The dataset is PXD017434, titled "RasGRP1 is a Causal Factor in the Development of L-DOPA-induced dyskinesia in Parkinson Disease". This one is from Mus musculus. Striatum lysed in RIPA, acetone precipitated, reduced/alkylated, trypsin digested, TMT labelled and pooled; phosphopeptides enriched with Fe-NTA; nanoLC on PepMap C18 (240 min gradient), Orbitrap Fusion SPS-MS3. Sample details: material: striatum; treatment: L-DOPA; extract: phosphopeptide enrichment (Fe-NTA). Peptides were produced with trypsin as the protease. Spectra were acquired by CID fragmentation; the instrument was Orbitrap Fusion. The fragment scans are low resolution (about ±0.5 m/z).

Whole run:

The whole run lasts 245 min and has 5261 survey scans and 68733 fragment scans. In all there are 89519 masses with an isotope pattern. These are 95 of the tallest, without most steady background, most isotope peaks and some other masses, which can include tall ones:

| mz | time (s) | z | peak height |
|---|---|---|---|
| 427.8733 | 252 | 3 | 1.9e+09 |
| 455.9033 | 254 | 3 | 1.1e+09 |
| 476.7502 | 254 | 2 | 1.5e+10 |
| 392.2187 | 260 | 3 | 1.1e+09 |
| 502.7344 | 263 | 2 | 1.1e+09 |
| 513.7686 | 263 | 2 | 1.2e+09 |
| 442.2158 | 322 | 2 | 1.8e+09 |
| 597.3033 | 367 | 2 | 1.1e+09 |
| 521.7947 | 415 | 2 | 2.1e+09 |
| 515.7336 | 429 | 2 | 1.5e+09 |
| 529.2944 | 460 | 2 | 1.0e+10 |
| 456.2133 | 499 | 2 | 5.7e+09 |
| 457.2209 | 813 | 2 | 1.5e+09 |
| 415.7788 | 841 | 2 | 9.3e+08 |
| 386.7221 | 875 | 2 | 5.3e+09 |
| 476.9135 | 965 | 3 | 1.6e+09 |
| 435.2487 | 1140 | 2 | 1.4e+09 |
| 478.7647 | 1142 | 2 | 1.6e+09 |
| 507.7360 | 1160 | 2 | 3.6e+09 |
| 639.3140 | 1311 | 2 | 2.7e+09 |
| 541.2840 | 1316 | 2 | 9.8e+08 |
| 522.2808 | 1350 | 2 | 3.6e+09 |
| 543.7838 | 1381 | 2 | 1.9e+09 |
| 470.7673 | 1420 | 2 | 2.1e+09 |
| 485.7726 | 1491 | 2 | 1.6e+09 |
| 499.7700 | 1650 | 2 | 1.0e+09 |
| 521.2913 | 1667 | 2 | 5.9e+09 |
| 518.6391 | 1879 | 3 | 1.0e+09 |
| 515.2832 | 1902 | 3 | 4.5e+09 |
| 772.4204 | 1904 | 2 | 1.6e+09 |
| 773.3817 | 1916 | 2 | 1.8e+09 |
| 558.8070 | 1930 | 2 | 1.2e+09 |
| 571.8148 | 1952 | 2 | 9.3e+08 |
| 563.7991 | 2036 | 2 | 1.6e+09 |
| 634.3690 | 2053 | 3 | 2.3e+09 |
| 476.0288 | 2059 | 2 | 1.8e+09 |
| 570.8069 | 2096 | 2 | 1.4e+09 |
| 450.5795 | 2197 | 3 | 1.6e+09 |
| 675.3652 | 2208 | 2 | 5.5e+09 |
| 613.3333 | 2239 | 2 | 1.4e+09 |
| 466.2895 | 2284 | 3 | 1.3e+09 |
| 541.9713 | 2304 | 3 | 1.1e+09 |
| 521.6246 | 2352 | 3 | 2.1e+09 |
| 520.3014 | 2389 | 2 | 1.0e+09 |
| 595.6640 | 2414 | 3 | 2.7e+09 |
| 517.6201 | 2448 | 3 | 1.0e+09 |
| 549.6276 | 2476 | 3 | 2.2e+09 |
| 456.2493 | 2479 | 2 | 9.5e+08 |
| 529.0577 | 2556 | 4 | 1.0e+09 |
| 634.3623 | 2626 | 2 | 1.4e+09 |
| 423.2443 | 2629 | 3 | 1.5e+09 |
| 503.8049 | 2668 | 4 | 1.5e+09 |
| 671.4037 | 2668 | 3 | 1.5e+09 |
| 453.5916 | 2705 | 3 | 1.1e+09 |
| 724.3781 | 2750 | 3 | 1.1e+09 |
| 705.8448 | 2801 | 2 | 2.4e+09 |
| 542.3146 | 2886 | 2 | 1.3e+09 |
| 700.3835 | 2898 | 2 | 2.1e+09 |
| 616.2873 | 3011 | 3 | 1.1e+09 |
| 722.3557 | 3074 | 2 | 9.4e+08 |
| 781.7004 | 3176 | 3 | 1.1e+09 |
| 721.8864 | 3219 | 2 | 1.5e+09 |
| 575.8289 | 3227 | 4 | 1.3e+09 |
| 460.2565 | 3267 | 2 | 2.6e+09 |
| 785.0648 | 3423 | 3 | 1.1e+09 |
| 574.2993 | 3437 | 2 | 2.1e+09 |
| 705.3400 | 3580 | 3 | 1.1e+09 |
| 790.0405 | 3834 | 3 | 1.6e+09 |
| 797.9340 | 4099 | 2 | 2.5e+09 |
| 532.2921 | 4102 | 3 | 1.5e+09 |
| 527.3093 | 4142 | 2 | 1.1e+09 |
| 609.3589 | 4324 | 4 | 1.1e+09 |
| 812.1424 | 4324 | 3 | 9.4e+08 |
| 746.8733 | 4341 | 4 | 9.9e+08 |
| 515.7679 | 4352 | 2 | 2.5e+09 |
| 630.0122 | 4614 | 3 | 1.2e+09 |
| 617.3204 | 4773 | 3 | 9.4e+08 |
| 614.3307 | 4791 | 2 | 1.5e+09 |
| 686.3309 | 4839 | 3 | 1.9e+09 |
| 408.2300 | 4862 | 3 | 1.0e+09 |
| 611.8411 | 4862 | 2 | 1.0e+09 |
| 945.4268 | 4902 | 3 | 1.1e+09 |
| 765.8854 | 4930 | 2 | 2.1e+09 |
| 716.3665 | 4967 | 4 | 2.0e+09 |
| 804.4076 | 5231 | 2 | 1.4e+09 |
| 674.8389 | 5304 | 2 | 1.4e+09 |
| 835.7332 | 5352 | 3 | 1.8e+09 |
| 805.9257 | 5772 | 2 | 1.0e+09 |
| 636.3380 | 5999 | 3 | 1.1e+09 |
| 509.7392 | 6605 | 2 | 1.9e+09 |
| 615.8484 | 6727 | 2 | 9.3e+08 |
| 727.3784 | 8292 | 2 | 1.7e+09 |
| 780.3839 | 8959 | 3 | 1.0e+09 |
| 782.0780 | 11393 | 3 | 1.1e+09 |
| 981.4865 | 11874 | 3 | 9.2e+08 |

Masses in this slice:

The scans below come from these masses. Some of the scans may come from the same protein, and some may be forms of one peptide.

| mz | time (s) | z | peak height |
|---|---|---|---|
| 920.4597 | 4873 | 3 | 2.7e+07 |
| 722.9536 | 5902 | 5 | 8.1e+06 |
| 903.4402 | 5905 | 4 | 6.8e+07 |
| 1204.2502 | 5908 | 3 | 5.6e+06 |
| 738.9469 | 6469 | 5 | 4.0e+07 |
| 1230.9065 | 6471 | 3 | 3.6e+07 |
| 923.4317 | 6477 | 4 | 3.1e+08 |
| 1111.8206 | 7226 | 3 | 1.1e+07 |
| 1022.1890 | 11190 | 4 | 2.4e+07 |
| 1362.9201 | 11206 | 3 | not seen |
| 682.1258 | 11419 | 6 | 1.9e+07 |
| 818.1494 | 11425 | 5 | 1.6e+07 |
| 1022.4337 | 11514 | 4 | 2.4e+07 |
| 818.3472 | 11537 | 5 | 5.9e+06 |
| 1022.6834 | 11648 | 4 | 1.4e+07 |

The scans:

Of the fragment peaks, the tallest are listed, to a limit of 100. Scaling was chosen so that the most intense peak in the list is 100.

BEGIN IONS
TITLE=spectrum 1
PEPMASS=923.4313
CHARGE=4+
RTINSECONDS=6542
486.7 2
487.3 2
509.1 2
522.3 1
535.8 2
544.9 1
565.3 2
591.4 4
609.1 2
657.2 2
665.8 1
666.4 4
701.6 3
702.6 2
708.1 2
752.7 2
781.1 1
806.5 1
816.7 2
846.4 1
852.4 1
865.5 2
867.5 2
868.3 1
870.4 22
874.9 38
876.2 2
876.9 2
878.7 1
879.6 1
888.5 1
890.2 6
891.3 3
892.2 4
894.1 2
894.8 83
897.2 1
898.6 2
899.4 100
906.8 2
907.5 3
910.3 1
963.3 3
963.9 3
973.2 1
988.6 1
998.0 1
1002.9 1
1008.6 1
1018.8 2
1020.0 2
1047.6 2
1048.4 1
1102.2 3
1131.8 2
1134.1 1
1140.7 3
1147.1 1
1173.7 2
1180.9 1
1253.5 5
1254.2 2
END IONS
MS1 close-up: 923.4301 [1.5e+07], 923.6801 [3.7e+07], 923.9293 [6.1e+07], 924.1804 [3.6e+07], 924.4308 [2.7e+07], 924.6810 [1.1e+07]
Matched peaks: 701.6 b10++; 876.2 y7-NH3; 1047.6 b28-H3PO4+++; 1102.2 b29-H3PO4+++; 899.4 prec-H3PO4++++
Rank 1: (tmt)-K(tmt)AEGATLSNAT(ph)GAVESTSQAGDRGSVSS(ph)YDR
Certainty: 5%
Lower-ranked matches: (tmt)-K(tmt)AEGATLSNAT(ph)GAVESTS(ph)QAGDRGSVSSYDR, probability 5%; (tmt)-K(tmt)AEGATLSNAT(ph)GAVES(ph)TSQAGDRGSVSSYDR, probability 5%; (tmt)-K(tmt)AEGATLSNATGAVES(ph)TSQAGDRGSVSS(ph)YDR, probability 5%

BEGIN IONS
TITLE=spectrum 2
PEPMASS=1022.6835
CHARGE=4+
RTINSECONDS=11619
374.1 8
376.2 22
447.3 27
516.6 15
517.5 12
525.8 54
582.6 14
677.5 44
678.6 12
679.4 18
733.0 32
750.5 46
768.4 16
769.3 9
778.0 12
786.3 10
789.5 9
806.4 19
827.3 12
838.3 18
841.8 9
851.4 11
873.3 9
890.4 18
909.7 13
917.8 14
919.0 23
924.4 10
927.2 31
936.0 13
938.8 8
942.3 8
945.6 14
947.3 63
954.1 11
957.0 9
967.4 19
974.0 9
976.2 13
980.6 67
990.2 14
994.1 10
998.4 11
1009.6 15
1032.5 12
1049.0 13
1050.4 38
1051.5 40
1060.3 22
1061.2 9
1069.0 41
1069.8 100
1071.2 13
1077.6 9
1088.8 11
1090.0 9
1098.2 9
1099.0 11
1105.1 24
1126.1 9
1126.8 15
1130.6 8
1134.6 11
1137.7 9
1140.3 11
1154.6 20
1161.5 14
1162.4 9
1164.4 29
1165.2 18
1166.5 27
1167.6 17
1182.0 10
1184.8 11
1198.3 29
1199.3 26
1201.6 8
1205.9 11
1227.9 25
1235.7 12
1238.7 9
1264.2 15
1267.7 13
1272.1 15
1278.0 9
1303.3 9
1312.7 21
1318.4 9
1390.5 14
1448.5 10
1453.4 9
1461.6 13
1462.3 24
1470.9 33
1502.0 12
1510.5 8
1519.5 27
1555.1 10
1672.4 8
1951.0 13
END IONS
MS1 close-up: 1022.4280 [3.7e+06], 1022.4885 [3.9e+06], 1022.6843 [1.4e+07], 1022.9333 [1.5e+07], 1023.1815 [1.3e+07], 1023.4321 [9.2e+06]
Matched peaks: 376.2 y1 +K(tmt); 447.3 y2 +A; 677.5 y4 +DD; 806.4 y5 +E; 1050.4 y7 +PF; 525.8 y7++; 1164.4 y8 +N; 1235.7 y9 +A; 733.0 y12++ +N(deam)GG; 768.4 y13++ +A; 947.3 y17++; 1069.0 y19++ +PF; 1126.1 y20++ +N; 1154.6 y21++ +G; 679.4 b4; 750.5 b5 +A; 851.4 b6 +T; 980.6 b7 +E; 1166.5 b8 +W; 1098.2 b17++; 1462.3 b26++; 1032.5 y7-H2O; 1049.0 b17-H3PO4++; 1077.6 b18-H3PO4++; 678.6 y4 13C; 1165.2 y8 13C; 1167.6 b8 13C
Rank 1: (tmt)-GQTYATEWSDDES(ph)GNPFGGNEAN(deam)GGANPFEDDAK(tmt) selected as M+1
Certainty: 70%
Lower-ranked matches: (tmt)-GQTYATEWSDDES(ph)GNPFGGN(deam)EANGGANPFEDDAK(tmt) selected as M+1, probability 10%; (tmt)-GQTYATEWSDDES(ph)GN(deam)PFGGNEANGGANPFEDDAK(tmt) selected as M+1, probability 5%

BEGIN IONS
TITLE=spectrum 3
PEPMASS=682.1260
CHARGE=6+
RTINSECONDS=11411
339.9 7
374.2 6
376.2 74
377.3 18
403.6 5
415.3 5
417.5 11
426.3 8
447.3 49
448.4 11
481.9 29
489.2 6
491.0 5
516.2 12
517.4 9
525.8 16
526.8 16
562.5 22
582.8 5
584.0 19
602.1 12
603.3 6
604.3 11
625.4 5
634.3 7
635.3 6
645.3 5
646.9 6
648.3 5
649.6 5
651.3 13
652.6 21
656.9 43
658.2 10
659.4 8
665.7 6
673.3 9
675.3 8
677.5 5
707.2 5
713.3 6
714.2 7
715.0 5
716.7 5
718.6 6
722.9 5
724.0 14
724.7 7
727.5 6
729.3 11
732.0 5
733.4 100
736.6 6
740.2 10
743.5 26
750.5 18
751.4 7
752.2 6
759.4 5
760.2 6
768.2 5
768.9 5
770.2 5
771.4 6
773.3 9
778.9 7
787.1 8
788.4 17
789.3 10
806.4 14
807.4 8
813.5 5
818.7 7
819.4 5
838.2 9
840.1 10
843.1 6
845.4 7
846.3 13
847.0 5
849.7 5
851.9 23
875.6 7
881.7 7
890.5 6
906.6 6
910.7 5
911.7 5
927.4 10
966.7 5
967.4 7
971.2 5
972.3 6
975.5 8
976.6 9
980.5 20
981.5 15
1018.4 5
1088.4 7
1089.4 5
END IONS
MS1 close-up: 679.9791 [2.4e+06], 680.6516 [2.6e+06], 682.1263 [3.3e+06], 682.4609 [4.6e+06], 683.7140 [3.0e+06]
Matched peaks: 376.2 y1 +K(tmt); 447.3 y2 +A; 562.5 y3 +D; 677.5 y4 +D; 806.4 y5 +E; 525.8 y7++ +PF; 415.3 b2 +(tmt)-GQ; 516.2 b3 +T; 750.5 b5 +YA; 980.5 b7 +TE; 788.4 y5-H2O; 377.3 y1 13C; 448.4 y2 13C; 751.4 b5 13C; 789.3 y5-H2O 13C; 807.4 y5 13C; 981.5 b7 13C
Rank 1: (tmt)-GQTYATEWSDDES(ph)GNPFGGNEAN(deam)GGANPFEDDAK(tmt) selected as M+1
Certainty: 45%
Lower-ranked matches: (tmt)-GQTYATEWSDDES(ph)GN(deam)PFGGNEANGGANPFEDDAK(tmt) selected as M+1, probability 25%; (tmt)-GQTYATEWSDDES(ph)GNPFGGN(deam)EANGGANPFEDDAK(tmt) selected as M+1, probability 10%

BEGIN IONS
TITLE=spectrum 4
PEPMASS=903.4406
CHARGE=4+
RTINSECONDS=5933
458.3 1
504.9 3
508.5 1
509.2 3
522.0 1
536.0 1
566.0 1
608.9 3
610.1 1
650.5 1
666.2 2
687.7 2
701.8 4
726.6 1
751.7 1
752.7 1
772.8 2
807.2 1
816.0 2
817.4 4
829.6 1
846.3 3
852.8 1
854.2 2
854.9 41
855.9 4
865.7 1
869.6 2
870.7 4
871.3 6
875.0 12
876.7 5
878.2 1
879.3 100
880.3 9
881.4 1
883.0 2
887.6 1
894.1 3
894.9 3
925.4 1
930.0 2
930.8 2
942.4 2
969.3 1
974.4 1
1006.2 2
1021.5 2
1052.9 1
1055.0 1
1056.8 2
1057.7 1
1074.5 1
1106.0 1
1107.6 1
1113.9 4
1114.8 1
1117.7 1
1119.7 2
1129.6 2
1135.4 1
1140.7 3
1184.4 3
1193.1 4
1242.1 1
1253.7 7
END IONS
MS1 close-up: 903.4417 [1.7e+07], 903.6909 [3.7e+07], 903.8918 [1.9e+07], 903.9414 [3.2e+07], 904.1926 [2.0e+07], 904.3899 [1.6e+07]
Matched peaks: 608.9 b8++; 1006.2 y20-H3PO4++; 879.3 prec-H3PO4++++
Rank 1: (tmt)-K(tmt)AEGATLSNATGAVES(ph)TSQAGDRGSVSSYDR
Certainty: 25%
Lower-ranked matches: (tmt)-K(tmt)AEGATLSNATGAVESTS(ph)QAGDRGSVSSYDR, probability 20%; (tmt)-K(tmt)AEGATLSNATGAVESTSQAGDRGS(ph)VSSYDR, probability 15%; (tmt)-K(tmt)AEGATLSNATGAVEST(ph)SQAGDRGSVSSYDR, probability 10%

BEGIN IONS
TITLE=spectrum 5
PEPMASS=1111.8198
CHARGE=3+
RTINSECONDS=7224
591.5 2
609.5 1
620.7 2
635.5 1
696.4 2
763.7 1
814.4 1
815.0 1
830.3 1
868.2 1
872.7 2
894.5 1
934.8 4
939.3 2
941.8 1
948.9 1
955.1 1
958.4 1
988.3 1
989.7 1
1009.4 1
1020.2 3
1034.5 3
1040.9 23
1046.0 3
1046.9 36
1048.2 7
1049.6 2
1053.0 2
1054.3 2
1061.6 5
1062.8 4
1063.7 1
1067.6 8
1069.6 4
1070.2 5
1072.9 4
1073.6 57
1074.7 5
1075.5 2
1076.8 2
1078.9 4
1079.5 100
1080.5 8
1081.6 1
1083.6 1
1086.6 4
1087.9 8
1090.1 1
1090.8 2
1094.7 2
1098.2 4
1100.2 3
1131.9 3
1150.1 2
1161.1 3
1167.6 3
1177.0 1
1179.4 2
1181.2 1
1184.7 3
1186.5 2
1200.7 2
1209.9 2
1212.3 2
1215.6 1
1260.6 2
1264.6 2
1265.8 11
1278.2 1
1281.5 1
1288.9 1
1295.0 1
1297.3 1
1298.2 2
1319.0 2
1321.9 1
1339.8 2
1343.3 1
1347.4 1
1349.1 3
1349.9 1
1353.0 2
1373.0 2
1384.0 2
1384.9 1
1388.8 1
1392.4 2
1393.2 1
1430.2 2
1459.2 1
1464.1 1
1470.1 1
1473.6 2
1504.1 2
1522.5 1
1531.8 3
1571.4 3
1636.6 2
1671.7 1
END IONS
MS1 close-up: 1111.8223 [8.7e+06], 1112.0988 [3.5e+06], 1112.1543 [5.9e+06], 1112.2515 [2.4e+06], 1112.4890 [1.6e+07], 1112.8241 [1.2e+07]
Matched peaks: 1260.6 y11-H3PO4; 1046.0 y20-H3PO4++; 1184.7 b11-H2O; 1571.4 b29-H2O++; 1079.5 prec-H3PO4+++
Rank 1: (tmt)-AEGATLSNATGAVESTSQAGDRGS(ph)VSS(ph)YDR
Certainty: 25%
Lower-ranked matches: (tmt)-AEGATLSNATGAVESTSQAGDRGS(ph)VS(ph)SYDR, probability 20%; (tmt)-AEGATLSNATGAVESTSQAGDRGS(ph)VSSY(ph)DR, probability 10%

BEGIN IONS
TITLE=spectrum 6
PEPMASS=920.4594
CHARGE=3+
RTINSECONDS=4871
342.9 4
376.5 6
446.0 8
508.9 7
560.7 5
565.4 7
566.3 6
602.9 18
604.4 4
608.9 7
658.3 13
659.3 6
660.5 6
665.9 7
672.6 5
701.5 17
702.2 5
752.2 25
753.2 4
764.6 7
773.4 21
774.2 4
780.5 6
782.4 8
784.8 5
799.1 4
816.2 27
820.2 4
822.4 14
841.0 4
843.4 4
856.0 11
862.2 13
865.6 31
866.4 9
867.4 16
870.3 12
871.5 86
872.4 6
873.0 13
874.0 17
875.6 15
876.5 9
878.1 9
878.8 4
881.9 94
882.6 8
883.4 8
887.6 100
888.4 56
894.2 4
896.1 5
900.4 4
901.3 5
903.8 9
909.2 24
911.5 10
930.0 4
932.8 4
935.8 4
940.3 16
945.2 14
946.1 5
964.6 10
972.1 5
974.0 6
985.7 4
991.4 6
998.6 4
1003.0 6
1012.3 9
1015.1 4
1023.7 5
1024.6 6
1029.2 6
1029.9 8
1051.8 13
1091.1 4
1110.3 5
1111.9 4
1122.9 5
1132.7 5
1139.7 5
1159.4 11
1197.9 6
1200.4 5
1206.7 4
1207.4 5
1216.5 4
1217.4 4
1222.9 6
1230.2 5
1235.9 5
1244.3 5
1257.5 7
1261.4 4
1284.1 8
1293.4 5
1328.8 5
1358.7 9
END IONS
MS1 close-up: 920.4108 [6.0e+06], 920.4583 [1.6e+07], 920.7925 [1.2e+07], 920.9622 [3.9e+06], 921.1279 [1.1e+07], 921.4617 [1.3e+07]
Matched peaks: 901.3 y8; 1200.4 y11 +AVE; 1257.5 y12 +G; 1358.7 y13 +T; 1051.8 y21++; 658.3 b2 +(tmt)-K(tmt)A; 701.5 b10++; 752.2 b11++ +T; 780.5 b12++ +G; 865.6 b14++ +AV; 883.4 y8-H2O; 1012.3 y9-H2O; 1159.4 y12-H3PO4; 874.0 y18-H3PO4++; 998.6 b6-H2O; 964.6 b16-H3PO4++; 1015.1 b17-H3PO4++; 1244.3 b22-H3PO4++; 1284.1 b22-H2O++; 816.2 b13++ or y16++; 887.6 prec-H3PO4+++; 659.3 b2 13C
Rank 1: (tmt)-K(tmt)AEGATLSNATGAVES(ph)TSQAGDR
Certainty: 50%
Lower-ranked matches: (tmt)-K(tmt)AEGATLSNATGAVESTS(ph)QAGDR, probability 25%; (tmt)-K(tmt)AEGATLSNATGAVEST(ph)SQAGDR, probability 25%

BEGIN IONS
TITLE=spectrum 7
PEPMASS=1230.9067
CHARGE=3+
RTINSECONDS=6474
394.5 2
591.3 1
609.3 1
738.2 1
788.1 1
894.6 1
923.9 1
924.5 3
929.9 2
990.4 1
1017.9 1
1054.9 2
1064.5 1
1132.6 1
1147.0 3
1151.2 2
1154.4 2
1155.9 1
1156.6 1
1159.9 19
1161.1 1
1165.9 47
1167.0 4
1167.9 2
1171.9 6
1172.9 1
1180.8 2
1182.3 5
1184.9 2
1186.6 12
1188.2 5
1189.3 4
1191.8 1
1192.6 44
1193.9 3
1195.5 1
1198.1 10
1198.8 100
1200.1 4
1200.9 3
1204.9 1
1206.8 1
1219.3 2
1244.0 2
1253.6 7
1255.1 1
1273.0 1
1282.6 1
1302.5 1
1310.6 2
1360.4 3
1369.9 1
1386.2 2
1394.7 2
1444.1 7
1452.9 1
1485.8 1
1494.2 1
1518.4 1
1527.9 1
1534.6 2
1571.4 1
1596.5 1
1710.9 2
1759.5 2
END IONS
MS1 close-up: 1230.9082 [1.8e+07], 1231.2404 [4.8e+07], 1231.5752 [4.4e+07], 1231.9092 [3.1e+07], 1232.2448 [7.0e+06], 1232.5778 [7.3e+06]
Matched peaks: 1171.9 b19++; 1186.6 b21-H3PO4++; 1244.0 b22-H3PO4++; 1198.1 y23++ or b20-H2O++
Rank 1: (tmt)-K(tmt)AEGATLS(ph)NATGAVESTSQAGDRGSVSS(ph)YDR
Certainty: 15%
Lower-ranked matches: (tmt)-K(tmt)AEGATLS(ph)NATGAVESTSQAGDRGSVS(ph)SYDR, probability 15%; (tmt)-K(tmt)AEGAT(ph)LSNATGAVESTSQAGDRGSVSS(ph)YDR, probability 10%; (tmt)-K(tmt)AEGAT(ph)LSNATGAVESTSQAGDRGSVS(ph)SYDR, probability 10%

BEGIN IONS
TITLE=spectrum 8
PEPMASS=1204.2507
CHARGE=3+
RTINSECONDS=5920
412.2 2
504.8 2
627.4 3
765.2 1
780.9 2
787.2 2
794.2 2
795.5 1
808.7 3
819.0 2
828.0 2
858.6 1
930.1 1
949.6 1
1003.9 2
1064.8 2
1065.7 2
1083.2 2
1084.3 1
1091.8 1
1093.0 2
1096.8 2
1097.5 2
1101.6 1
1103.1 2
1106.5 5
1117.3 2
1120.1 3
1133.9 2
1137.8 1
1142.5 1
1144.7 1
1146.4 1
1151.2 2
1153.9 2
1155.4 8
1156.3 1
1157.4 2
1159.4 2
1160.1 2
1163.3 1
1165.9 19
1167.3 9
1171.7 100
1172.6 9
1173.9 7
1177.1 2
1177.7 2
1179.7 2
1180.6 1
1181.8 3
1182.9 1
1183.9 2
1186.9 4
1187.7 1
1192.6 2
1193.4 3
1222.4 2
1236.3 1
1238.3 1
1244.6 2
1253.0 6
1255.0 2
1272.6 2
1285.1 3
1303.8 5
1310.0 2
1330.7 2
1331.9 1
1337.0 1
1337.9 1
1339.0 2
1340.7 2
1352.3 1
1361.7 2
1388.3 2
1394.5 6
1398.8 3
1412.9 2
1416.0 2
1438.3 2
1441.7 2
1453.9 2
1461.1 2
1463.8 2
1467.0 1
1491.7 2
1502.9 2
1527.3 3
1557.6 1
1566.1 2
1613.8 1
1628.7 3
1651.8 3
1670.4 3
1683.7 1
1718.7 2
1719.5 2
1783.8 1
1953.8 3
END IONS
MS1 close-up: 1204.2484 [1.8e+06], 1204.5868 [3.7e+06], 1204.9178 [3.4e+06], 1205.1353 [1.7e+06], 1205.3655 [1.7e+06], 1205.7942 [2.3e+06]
Matched peaks: 627.4 y5; 1106.5 y9; 1167.3 b20++; 828.0 y16-H3PO4++; 1953.8 y19-H3PO4; 1463.8 y30-H3PO4++; 1394.5 b25-H3PO4++; 1527.3 b27-H2O++; 1171.7 prec-H3PO4+++
Rank 1: (tmt)-K(tmt)AEGATLSNATGAVESTSQAGDRGS(ph)VSSYDR
Certainty: 65%
Lower-ranked matches: (tmt)-K(tmt)AEGATLSNATGAVESTSQAGDRGSVS(ph)SYDR, probability 15%; (tmt)-K(tmt)AEGATLSNATGAVESTSQAGDRGSVSS(ph)YDR, probability 15%

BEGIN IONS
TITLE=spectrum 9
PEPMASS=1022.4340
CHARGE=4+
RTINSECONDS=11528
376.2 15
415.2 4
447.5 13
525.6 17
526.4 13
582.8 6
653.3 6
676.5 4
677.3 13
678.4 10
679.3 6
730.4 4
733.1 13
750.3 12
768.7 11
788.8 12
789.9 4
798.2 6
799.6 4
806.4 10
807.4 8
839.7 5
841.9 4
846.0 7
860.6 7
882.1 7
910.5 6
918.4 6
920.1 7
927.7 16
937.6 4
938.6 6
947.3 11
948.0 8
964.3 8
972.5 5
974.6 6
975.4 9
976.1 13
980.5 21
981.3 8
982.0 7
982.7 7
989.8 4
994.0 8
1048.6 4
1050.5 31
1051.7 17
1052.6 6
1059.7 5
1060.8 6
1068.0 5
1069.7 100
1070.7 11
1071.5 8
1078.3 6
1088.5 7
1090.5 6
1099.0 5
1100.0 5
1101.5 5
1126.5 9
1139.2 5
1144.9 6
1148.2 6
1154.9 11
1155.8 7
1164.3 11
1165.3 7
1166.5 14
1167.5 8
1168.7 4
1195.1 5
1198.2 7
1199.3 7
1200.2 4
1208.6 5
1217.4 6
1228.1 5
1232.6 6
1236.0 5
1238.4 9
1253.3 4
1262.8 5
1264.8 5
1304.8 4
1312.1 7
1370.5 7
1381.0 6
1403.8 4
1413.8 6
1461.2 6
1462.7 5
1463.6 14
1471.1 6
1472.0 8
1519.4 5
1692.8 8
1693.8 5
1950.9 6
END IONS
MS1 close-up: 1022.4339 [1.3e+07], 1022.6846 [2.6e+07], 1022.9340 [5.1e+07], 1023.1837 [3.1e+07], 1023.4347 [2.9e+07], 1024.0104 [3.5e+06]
Matched peaks: 376.2 y1 +K(tmt); 677.3 y4 +DDA; 806.4 y5 +E; 1050.5 y7 +PF; 525.6 y7++; 1164.3 y8 +N; 582.8 y8++; 733.1 y12++; 918.4 y16++; 947.3 y17++ +G; 1238.4 y22++; 1461.2 y26++; 415.2 b2 +(tmt)-GQ; 750.3 b5 +TYA; 980.5 b7 +TE; 1166.5 b8 +W; 976.1 b15++; 1312.1 b22++; 1154.9 b19++ or y21++; 981.3 b7 13C; 1051.7 y7 13C; 1165.3 y8 13C; 1167.5 b8 13C
Rank 1: (tmt)-GQTYATEWSDDES(ph)GNPFGGNEAN(deam)GGANPFEDDAK(tmt)
Certainty: 70%
Lower-ranked matches: (tmt)-GQTYATEWSDDES(ph)GNPFGGN(deam)EANGGANPFEDDAK(tmt), probability 10%; (tmt)-GQTYATEWSDDES(ph)GNPFGGNEANGGAN(deam)PFEDDAK(tmt), probability 5%

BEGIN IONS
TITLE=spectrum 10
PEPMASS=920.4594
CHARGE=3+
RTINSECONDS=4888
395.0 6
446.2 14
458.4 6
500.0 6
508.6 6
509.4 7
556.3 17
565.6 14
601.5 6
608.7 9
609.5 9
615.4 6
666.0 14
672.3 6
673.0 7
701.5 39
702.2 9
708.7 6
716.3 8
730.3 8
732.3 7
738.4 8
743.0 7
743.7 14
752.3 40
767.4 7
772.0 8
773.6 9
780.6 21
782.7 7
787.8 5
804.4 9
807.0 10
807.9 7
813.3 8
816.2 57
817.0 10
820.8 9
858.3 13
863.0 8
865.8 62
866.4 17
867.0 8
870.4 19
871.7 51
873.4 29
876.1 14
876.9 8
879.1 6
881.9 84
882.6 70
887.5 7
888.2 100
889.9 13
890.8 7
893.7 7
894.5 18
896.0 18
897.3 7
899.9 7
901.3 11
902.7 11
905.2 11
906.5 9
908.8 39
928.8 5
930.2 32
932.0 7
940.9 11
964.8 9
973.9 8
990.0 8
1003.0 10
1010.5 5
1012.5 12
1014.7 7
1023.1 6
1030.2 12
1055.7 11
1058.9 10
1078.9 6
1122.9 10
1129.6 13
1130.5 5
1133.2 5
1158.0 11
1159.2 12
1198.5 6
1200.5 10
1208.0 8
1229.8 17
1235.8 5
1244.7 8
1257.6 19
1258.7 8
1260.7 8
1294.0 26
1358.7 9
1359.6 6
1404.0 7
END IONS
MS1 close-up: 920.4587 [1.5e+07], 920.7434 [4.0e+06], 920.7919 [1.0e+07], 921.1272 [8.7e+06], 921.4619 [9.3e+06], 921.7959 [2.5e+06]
Matched peaks: 901.3 y8; 1030.2 y9 +E; 1200.5 y11 +AV; 1257.6 y12 +G; 1358.7 y13 +T; 458.4 b5++; 666.0 b9++; 701.5 b10++ +A; 752.3 b11++ +T; 780.6 b12++ +G; 865.8 b14++ +AV; 930.2 b15++ +E; 1235.8 b21++; 615.4 y6-H3PO4; 716.3 y7-H3PO4; 1012.5 y9-H2O; 1260.7 y13-H3PO4; 1122.9 b19-H3PO4++; 1158.0 b20-H3PO4++; 565.6 b7++ or y10++; 807.0 b13-H2O++ or y16-H2O++; 816.2 b13++ or y16++; 1129.6 b7 or y10; 888.2 prec-H3PO4+++; 1258.7 y12 13C; 1359.6 y13 13C
Rank 1: (tmt)-K(tmt)AEGATLSNATGAVESTS(ph)QAGDR
Certainty: 60%
Lower-ranked matches: (tmt)-K(tmt)AEGATLSNATGAVEST(ph)SQAGDR, probability 25%; (tmt)-K(tmt)AEGATLSNATGAVES(ph)TSQAGDR, probability 10%

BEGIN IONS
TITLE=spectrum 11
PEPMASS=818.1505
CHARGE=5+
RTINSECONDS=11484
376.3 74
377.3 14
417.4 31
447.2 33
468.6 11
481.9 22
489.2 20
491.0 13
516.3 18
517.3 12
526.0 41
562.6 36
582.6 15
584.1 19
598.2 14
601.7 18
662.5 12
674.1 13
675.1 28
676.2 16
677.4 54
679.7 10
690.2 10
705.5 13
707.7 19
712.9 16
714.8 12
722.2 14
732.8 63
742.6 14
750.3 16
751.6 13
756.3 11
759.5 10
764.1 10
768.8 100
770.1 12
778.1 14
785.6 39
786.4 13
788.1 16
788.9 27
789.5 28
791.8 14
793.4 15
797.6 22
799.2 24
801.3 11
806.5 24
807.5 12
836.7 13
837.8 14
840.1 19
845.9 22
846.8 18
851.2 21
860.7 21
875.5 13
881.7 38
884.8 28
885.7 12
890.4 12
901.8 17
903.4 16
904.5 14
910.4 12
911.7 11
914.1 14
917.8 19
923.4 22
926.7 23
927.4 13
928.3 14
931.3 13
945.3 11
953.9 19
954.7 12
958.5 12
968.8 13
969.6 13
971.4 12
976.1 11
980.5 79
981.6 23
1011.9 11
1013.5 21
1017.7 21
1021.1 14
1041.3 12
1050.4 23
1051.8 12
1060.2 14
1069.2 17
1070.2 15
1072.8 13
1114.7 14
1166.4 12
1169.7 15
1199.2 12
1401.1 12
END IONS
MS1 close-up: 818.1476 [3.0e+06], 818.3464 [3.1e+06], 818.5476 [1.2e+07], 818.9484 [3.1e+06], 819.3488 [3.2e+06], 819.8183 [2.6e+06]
Matched peaks: 376.3 y1 +K(tmt); 447.2 y2 +A; 562.6 y3 +D; 677.4 y4 +D; 806.5 y5 +E; 1050.4 y7 +PF; 526.0 y7++; 732.8 y12++; 768.8 y13++ +A; 1069.2 y19++; 516.3 b3 +(tmt)-GQT; 750.3 b5 +YA; 980.5 b7 +TE; 377.3 y1 13C; 807.5 y5 13C; 981.6 b7 13C
Rank 1: (tmt)-GQTYATEWSDDES(ph)GNPFGGNEAN(deam)GGANPFEDDAK(tmt)
Certainty: 45%
Lower-ranked matches: (tmt)-GQTYATEWS(ph)DDESGNPFGGNEANGGANPFEDDAK(tmt) selected as M+1, probability 15%; (tmt)-GQTYATEWSDDES(ph)GN(deam)PFGGNEANGGANPFEDDAK(tmt), probability 10%; (tmt)-GQTYATEWSDDES(ph)GNPFGGNEANGGANPFEDDAK(tmt) selected as M+1, probability 5%

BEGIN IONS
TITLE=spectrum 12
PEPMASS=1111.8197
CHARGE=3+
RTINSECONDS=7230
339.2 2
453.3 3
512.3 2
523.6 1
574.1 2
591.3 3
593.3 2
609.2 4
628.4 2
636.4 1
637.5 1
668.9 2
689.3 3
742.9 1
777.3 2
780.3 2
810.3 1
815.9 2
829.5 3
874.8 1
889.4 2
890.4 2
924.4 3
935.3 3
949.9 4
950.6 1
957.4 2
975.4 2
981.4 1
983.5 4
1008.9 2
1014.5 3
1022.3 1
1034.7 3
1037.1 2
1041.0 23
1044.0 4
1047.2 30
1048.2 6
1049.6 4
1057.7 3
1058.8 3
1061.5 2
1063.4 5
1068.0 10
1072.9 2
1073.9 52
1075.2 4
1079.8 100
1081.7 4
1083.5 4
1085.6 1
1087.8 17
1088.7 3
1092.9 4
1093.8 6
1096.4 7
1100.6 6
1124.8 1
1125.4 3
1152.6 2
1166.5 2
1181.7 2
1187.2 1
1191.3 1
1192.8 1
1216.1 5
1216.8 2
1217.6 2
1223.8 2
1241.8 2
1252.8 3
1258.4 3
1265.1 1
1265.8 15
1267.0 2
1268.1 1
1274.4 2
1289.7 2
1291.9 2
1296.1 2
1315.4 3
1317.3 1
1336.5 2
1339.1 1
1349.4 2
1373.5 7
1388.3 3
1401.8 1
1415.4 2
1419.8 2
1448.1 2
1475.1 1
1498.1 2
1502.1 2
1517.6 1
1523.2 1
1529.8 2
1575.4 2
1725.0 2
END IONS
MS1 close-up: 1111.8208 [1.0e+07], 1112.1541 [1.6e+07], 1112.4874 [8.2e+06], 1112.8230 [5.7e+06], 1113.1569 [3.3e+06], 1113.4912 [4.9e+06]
Matched peaks: 453.3 y3 +YDR; 609.2 y5-H3PO4; 689.3 y5-H2O; 1096.4 y21-H3PO4++
Rank 1: (tmt)-AEGATLSNATGAVES(ph)TSQAGDRGSVSS(ph)YDR
Certainty: 10%
Lower-ranked matches: (tmt)-AEGATLSNATGAVESTSQAGDRGS(ph)VSS(ph)YDR, probability 10%; (tmt)-AEGATLSNATGAVES(ph)TSQAGDRGSVS(ph)SYDR, probability 10%; (tmt)-AEGATLSNATGAVESTSQAGDRGS(ph)VS(ph)SYDR, probability 10%

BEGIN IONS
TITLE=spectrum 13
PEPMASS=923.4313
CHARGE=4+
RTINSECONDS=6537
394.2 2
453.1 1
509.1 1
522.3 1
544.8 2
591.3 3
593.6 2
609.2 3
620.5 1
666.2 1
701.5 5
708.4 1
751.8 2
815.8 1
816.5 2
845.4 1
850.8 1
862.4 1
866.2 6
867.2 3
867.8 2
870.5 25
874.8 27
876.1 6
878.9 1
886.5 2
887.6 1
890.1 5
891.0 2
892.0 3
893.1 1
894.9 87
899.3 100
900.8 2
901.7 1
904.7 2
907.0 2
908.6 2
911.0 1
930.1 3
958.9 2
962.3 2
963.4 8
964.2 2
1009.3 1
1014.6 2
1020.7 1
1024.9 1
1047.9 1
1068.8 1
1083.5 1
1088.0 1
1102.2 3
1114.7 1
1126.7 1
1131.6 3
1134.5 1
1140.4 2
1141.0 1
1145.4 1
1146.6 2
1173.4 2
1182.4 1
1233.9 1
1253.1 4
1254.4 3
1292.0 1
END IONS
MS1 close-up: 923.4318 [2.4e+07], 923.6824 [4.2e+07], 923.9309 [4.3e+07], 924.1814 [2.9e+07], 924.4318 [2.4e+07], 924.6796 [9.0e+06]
Matched peaks: 701.5 b10++; 1131.6 b19++; 1253.1 b22++ +AGD; 609.2 y5-H3PO4; 544.8 y9-H3PO4++; 867.8 y16-H3PO4++; 899.3 prec-H3PO4++++
Rank 1: (tmt)-K(tmt)AEGATLSNATGAVESTSQAGDRGS(ph)VSS(ph)YDR
Certainty: 45%
Lower-ranked matches: (tmt)-K(tmt)AEGATLSNATGAVESTSQAGDRGS(ph)VS(ph)SYDR, probability 20%; (tmt)-K(tmt)AEGATLSNATGAVESTSQAGDRGSVS(ph)S(ph)YDR, probability 15%

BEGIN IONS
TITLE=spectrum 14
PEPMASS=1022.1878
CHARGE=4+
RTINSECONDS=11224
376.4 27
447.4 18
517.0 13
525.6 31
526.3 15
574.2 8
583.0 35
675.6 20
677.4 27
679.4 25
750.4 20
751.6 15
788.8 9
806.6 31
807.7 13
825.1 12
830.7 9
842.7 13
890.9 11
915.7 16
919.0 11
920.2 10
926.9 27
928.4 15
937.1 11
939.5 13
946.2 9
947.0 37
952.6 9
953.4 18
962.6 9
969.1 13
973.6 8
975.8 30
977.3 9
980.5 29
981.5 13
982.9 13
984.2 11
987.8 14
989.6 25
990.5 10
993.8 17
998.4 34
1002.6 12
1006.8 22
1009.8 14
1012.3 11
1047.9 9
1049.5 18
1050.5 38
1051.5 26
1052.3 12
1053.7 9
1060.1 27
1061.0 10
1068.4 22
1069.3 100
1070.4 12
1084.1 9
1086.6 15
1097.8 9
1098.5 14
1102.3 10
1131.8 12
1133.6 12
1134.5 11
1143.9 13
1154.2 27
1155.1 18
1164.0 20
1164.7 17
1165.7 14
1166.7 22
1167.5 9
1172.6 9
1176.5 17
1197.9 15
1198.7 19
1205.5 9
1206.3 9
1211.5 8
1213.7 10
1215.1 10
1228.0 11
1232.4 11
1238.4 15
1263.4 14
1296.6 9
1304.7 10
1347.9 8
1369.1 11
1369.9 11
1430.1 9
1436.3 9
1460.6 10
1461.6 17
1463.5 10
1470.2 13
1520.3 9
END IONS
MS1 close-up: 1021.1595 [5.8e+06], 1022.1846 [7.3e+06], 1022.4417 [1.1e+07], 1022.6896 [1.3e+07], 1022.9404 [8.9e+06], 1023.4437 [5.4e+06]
Matched peaks: 376.4 y1 +K(tmt); 447.4 y2 +A; 677.4 y4 +DD; 806.6 y5 +E; 1050.5 y7 +PF; 1164.7 y8 +N; 583.0 y8++; 1154.2 y21++; 1197.9 y22++ +S; 1460.6 y26++; 679.4 b4; 750.4 b5 +A; 980.5 b7 +TE; 1166.7 b8 +W; 1369.1 b23++; 1461.6 b26++ +GGA; 952.6 a7; 807.7 y5 13C; 981.5 b7 13C; 1051.5 y7 13C; 1165.7 y8 13C; 1167.5 b8 13C
Rank 1: (tmt)-GQTYATEWS(ph)DDESGNPFGGNEANGGANPFEDDAK(tmt)
Certainty: 65%
Lower-ranked matches: (tmt)-GQTYATEWSDDES(ph)GNPFGGNEANGGANPFEDDAK(tmt), probability 25%

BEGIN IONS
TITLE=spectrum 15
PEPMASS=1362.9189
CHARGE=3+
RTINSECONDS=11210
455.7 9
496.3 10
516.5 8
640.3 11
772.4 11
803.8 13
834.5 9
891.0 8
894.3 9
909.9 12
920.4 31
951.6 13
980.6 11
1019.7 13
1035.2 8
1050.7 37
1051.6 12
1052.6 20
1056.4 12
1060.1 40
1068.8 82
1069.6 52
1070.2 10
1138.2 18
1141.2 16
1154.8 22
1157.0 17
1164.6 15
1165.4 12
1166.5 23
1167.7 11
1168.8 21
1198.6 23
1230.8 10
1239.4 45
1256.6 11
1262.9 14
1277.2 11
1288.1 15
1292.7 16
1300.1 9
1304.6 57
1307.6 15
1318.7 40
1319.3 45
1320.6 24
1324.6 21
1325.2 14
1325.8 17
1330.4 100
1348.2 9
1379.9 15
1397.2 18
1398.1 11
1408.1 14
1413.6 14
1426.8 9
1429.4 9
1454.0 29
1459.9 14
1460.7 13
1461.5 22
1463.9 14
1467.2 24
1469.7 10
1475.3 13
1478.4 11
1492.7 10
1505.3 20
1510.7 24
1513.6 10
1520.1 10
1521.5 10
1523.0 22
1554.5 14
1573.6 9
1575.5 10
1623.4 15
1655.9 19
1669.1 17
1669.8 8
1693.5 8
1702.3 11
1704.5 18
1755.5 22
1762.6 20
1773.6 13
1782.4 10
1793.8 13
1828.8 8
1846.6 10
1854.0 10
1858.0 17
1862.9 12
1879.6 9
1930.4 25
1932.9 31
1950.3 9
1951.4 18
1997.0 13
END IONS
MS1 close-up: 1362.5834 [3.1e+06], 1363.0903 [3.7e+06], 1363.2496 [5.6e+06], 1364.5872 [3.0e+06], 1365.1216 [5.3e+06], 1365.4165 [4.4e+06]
Matched peaks: 1050.7 y7; 1164.6 y8 +N; 1292.7 y10 +GA; 1068.8 y19++; 1669.1 y29++; 516.5 b3 +(tmt)-GQT; 980.6 b7; 1166.5 b8 +W; 1461.5 b26++; 834.5 b6-NH3; 1932.9 b15-H2O; 1469.7 b27-H3PO4++; 1762.6 b31++ or b13-NH3; 1330.4 prec-H3PO4+++; 1051.6 y7 13C; 1165.4 y8 13C; 1167.7 b8 13C
Rank 1: (tmt)-GQTYATEWSDDES(ph)GNPFGGNEANGGANPFEDDAK(tmt) selected as M+1
Certainty: 40%
Lower-ranked matches: (tmt)-GQTYATEWS(ph)DDESGNPFGGNEANGGANPFEDDAK(tmt) selected as M+1, probability 40%

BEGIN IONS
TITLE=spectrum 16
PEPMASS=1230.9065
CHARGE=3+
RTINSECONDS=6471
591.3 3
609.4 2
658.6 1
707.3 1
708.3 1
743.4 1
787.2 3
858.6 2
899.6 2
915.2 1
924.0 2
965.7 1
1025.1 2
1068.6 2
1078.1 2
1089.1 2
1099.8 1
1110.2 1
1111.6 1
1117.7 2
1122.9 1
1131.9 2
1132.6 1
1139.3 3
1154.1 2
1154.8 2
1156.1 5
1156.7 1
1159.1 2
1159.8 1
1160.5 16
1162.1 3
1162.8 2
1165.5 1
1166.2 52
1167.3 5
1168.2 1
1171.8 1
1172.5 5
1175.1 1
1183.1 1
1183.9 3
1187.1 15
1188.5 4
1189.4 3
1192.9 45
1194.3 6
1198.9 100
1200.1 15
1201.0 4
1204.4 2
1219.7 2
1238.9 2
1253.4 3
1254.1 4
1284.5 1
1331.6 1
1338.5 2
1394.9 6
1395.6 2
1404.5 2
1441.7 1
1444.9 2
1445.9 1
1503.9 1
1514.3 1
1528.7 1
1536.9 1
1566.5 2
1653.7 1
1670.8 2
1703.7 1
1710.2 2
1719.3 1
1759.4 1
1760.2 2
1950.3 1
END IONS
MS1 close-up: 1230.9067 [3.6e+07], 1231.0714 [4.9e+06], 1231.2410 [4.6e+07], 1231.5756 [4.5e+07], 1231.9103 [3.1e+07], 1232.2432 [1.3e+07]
Matched peaks: 1187.1 b21-H3PO4++
Rank 1: (tmt)-K(tmt)AEGATLSNATGAVES(ph)TSQAGDRGSVSS(ph)YDR
Certainty: 10%
Lower-ranked matches: (tmt)-K(tmt)AEGATLSNATGAVES(ph)TSQAGDRGSVS(ph)SYDR, probability 5%; (tmt)-K(tmt)AEGATLSNAT(ph)GAVESTSQAGDRGSVSS(ph)YDR, probability 5%; (tmt)-K(tmt)AEGATLSNAT(ph)GAVESTSQAGDRGSVS(ph)SYDR, probability 5%

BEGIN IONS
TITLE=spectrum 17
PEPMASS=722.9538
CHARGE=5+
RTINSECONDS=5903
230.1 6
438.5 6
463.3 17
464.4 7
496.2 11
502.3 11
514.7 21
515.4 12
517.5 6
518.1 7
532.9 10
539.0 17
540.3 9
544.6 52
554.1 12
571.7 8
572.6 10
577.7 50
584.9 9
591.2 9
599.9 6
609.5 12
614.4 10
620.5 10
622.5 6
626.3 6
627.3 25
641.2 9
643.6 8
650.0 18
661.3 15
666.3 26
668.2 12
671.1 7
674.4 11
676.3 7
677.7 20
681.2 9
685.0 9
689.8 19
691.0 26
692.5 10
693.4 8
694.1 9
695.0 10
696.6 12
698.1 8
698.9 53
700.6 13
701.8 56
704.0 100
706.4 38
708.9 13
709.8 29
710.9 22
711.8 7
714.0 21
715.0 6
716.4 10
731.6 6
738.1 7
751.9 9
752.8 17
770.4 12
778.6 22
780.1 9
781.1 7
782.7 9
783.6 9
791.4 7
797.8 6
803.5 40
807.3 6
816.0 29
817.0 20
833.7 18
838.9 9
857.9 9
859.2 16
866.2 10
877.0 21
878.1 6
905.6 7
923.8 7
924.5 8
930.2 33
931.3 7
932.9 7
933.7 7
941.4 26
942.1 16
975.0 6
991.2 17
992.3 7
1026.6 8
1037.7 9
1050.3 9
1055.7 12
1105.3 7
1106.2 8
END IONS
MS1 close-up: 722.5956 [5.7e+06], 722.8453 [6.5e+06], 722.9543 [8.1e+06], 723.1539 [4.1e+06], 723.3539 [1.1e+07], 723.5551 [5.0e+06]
Matched peaks: 540.3 y4; 627.3 y5 +S; 833.7 y15++; 877.0 y16++ +S; 941.4 y17++ +E; 991.2 y18++ +V; 1026.6 y19++ +A; 701.8 b10++; 751.9 b11++ +T; 816.0 b13++ +GA; 930.2 b15++ +VE; 626.3 y12-H3PO4++
Rank 1: (tmt)-K(tmt)AEGATLSNATGAVESTSQAGDRGS(ph)VSSYDR
Certainty: 60%
Lower-ranked matches: (tmt)-K(tmt)AEGATLSNATGAVESTSQAGDRGSVS(ph)SYDR, probability 20%; (tmt)-K(tmt)AEGATLSNATGAVESTS(ph)QAGDRGSVSSYDR, probability 10%

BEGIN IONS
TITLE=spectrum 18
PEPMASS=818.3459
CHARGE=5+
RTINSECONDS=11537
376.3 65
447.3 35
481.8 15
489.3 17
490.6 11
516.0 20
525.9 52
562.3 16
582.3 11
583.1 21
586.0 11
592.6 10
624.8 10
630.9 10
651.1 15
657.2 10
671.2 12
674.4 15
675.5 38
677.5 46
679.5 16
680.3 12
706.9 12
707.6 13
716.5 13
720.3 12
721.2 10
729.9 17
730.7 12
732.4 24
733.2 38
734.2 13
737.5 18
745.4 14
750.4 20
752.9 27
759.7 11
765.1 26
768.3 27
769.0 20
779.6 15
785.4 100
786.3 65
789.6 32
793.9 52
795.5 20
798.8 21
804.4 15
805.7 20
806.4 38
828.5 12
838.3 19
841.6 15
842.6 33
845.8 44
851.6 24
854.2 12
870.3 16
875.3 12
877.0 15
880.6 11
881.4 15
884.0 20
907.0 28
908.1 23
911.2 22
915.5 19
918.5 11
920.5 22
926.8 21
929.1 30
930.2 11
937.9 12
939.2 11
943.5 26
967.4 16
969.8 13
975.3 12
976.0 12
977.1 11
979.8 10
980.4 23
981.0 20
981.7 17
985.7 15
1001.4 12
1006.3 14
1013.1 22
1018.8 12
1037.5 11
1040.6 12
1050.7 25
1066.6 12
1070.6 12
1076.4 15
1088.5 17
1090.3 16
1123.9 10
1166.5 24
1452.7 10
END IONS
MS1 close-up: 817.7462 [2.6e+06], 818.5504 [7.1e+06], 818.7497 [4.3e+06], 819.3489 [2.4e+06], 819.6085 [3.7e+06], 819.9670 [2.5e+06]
Matched peaks: 376.3 y1 +K(tmt); 447.3 y2 +A; 562.3 y3 +D; 677.5 y4 +D; 806.4 y5 +E; 1050.7 y7 +PF; 525.9 y7++; 675.5 y11++; 750.4 b5; 980.4 b7 +TE; 1166.5 b8 +W; 732.4 b5-H2O; 798.8 prec-H3PO4^5
Rank 1: (tmt)-GQTYATEWSDDES(ph)GNPFGGNEAN(deam)GGANPFEDDAK(tmt) selected as M+1
Certainty: 55%
Lower-ranked matches: (tmt)-GQTYATEWSDDES(ph)GNPFGGN(deam)EANGGANPFEDDAK(tmt) selected as M+1, probability 15%; (tmt)-GQTYATEWSDDES(ph)GNPFGGNEANGGAN(deam)PFEDDAK(tmt) selected as M+1, probability 10%

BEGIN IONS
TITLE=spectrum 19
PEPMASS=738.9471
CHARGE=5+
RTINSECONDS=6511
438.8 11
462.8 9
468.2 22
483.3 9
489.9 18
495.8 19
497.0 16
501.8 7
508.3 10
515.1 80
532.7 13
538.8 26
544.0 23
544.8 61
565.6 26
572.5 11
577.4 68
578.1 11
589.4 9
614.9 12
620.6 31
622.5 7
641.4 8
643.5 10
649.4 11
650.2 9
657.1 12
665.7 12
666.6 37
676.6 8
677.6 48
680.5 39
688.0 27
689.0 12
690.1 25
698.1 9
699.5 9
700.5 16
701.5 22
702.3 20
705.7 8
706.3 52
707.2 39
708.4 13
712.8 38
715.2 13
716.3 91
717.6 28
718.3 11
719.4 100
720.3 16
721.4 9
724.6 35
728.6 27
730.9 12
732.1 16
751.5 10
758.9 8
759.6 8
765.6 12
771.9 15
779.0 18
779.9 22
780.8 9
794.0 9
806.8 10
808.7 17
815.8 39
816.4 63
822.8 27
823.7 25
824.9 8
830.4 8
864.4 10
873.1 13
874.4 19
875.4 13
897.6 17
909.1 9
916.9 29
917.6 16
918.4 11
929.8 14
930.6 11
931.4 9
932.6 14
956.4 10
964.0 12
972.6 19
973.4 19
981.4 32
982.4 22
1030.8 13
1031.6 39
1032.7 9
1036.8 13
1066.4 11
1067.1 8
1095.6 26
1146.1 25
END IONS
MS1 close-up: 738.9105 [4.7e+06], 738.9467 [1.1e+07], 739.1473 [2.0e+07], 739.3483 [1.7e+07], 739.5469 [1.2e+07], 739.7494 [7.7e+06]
Matched peaks: 916.9 y16++; 981.4 y17++ +E; 1066.4 y19++ +AV; 565.6 b7++; 759.6 a3; 719.4 prec-H3PO4^5
Rank 1: (tmt)-K(tmt)AEGATLSNATGAVESTSQAGDRGS(ph)VSSY(ph)DR
Certainty: 35%
Lower-ranked matches: (tmt)-K(tmt)AEGATLSNATGAVESTSQAGDRGS(ph)VSS(ph)YDR, probability 30%; (tmt)-K(tmt)AEGATLSNATGAVESTSQAGDRGS(ph)VS(ph)SYDR, probability 20%

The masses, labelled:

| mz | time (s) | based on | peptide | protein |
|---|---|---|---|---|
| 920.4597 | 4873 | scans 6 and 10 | (tmt)-K(tmt)AEGATLSNATGAVESTS(ph)QAGDR (site uncertain) | Pacsin1 |
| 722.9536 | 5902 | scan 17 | (tmt)-K(tmt)AEGATLSNATGAVESTSQAGDRGS(ph)VSSYDR (site uncertain) | Pacsin1 |
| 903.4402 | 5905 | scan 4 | (tmt)-K(tmt)AEGATLSNATGAVES(ph)TSQAGDRGSVSSYDR (only a guess) | Pacsin1, if the peptide is right |
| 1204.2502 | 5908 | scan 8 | (tmt)-K(tmt)AEGATLSNATGAVESTSQAGDRGS(ph)VSSYDR (site uncertain) | Pacsin1 |
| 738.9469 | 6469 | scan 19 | (tmt)-K(tmt)AEGATLSNATGAVESTSQAGDRGS(ph)VSSY(ph)DR (site uncertain) | Pacsin1 |
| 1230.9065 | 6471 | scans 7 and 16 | (tmt)-K(tmt)AEGATLS(ph)NATGAVESTSQAGDRGSVSS(ph)YDR (only a guess) | Pacsin1, if the peptide is right |
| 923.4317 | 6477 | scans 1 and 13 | (tmt)-K(tmt)AEGATLSNATGAVESTSQAGDRGS(ph)VSS(ph)YDR (site uncertain) | Pacsin1 |
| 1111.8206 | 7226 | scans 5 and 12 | (tmt)-AEGATLSNATGAVESTSQAGDRGS(ph)VSS(ph)YDR (only a guess) | Pacsin1, if the peptide is right |
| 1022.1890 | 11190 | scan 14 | (tmt)-GQTYATEWS(ph)DDESGNPFGGNEANGGANPFEDDAK(tmt) (site uncertain) | Pacsin1 |
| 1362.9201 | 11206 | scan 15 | (tmt)-GQTYATEWSDDES(ph)GNPFGGNEANGGANPFEDDAK(tmt) selected as M+1 (only a guess) | Pacsin1, if the peptide is right |
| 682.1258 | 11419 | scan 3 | (tmt)-GQTYATEWSDDES(ph)GNPFGGNEAN(deam)GGANPFEDDAK(tmt) selected as M+1 (only a guess) | Pacsin1, if the peptide is right |
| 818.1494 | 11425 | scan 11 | (tmt)-GQTYATEWSDDES(ph)GNPFGGNEAN(deam)GGANPFEDDAK(tmt) (only a guess) | Pacsin1, if the peptide is right |
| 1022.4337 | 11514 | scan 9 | (tmt)-GQTYATEWSDDES(ph)GNPFGGNEAN(deam)GGANPFEDDAK(tmt) (uncertain) | Pacsin1 |
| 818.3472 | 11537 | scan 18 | (tmt)-GQTYATEWSDDES(ph)GNPFGGNEAN(deam)GGANPFEDDAK(tmt) selected as M+1 (uncertain) | Pacsin1, if the peptide is right |
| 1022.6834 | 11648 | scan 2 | (tmt)-GQTYATEWSDDES(ph)GNPFGGNEAN(deam)GGANPFEDDAK(tmt) selected as M+1 (uncertain) | Pacsin1 |

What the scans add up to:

- Scans 2, 6, 8, 9, 10, 13, 14, 17 and 19: 3 peptides of Protein kinase C and casein kinase substrate in neurons protein 1 (Pacsin1, Q61644). These scans cover residues 319-383 of its 441 residues. Scans 1, 3, 4, 5, 7, 11, 12, 15, 16 and 18 may belong here too.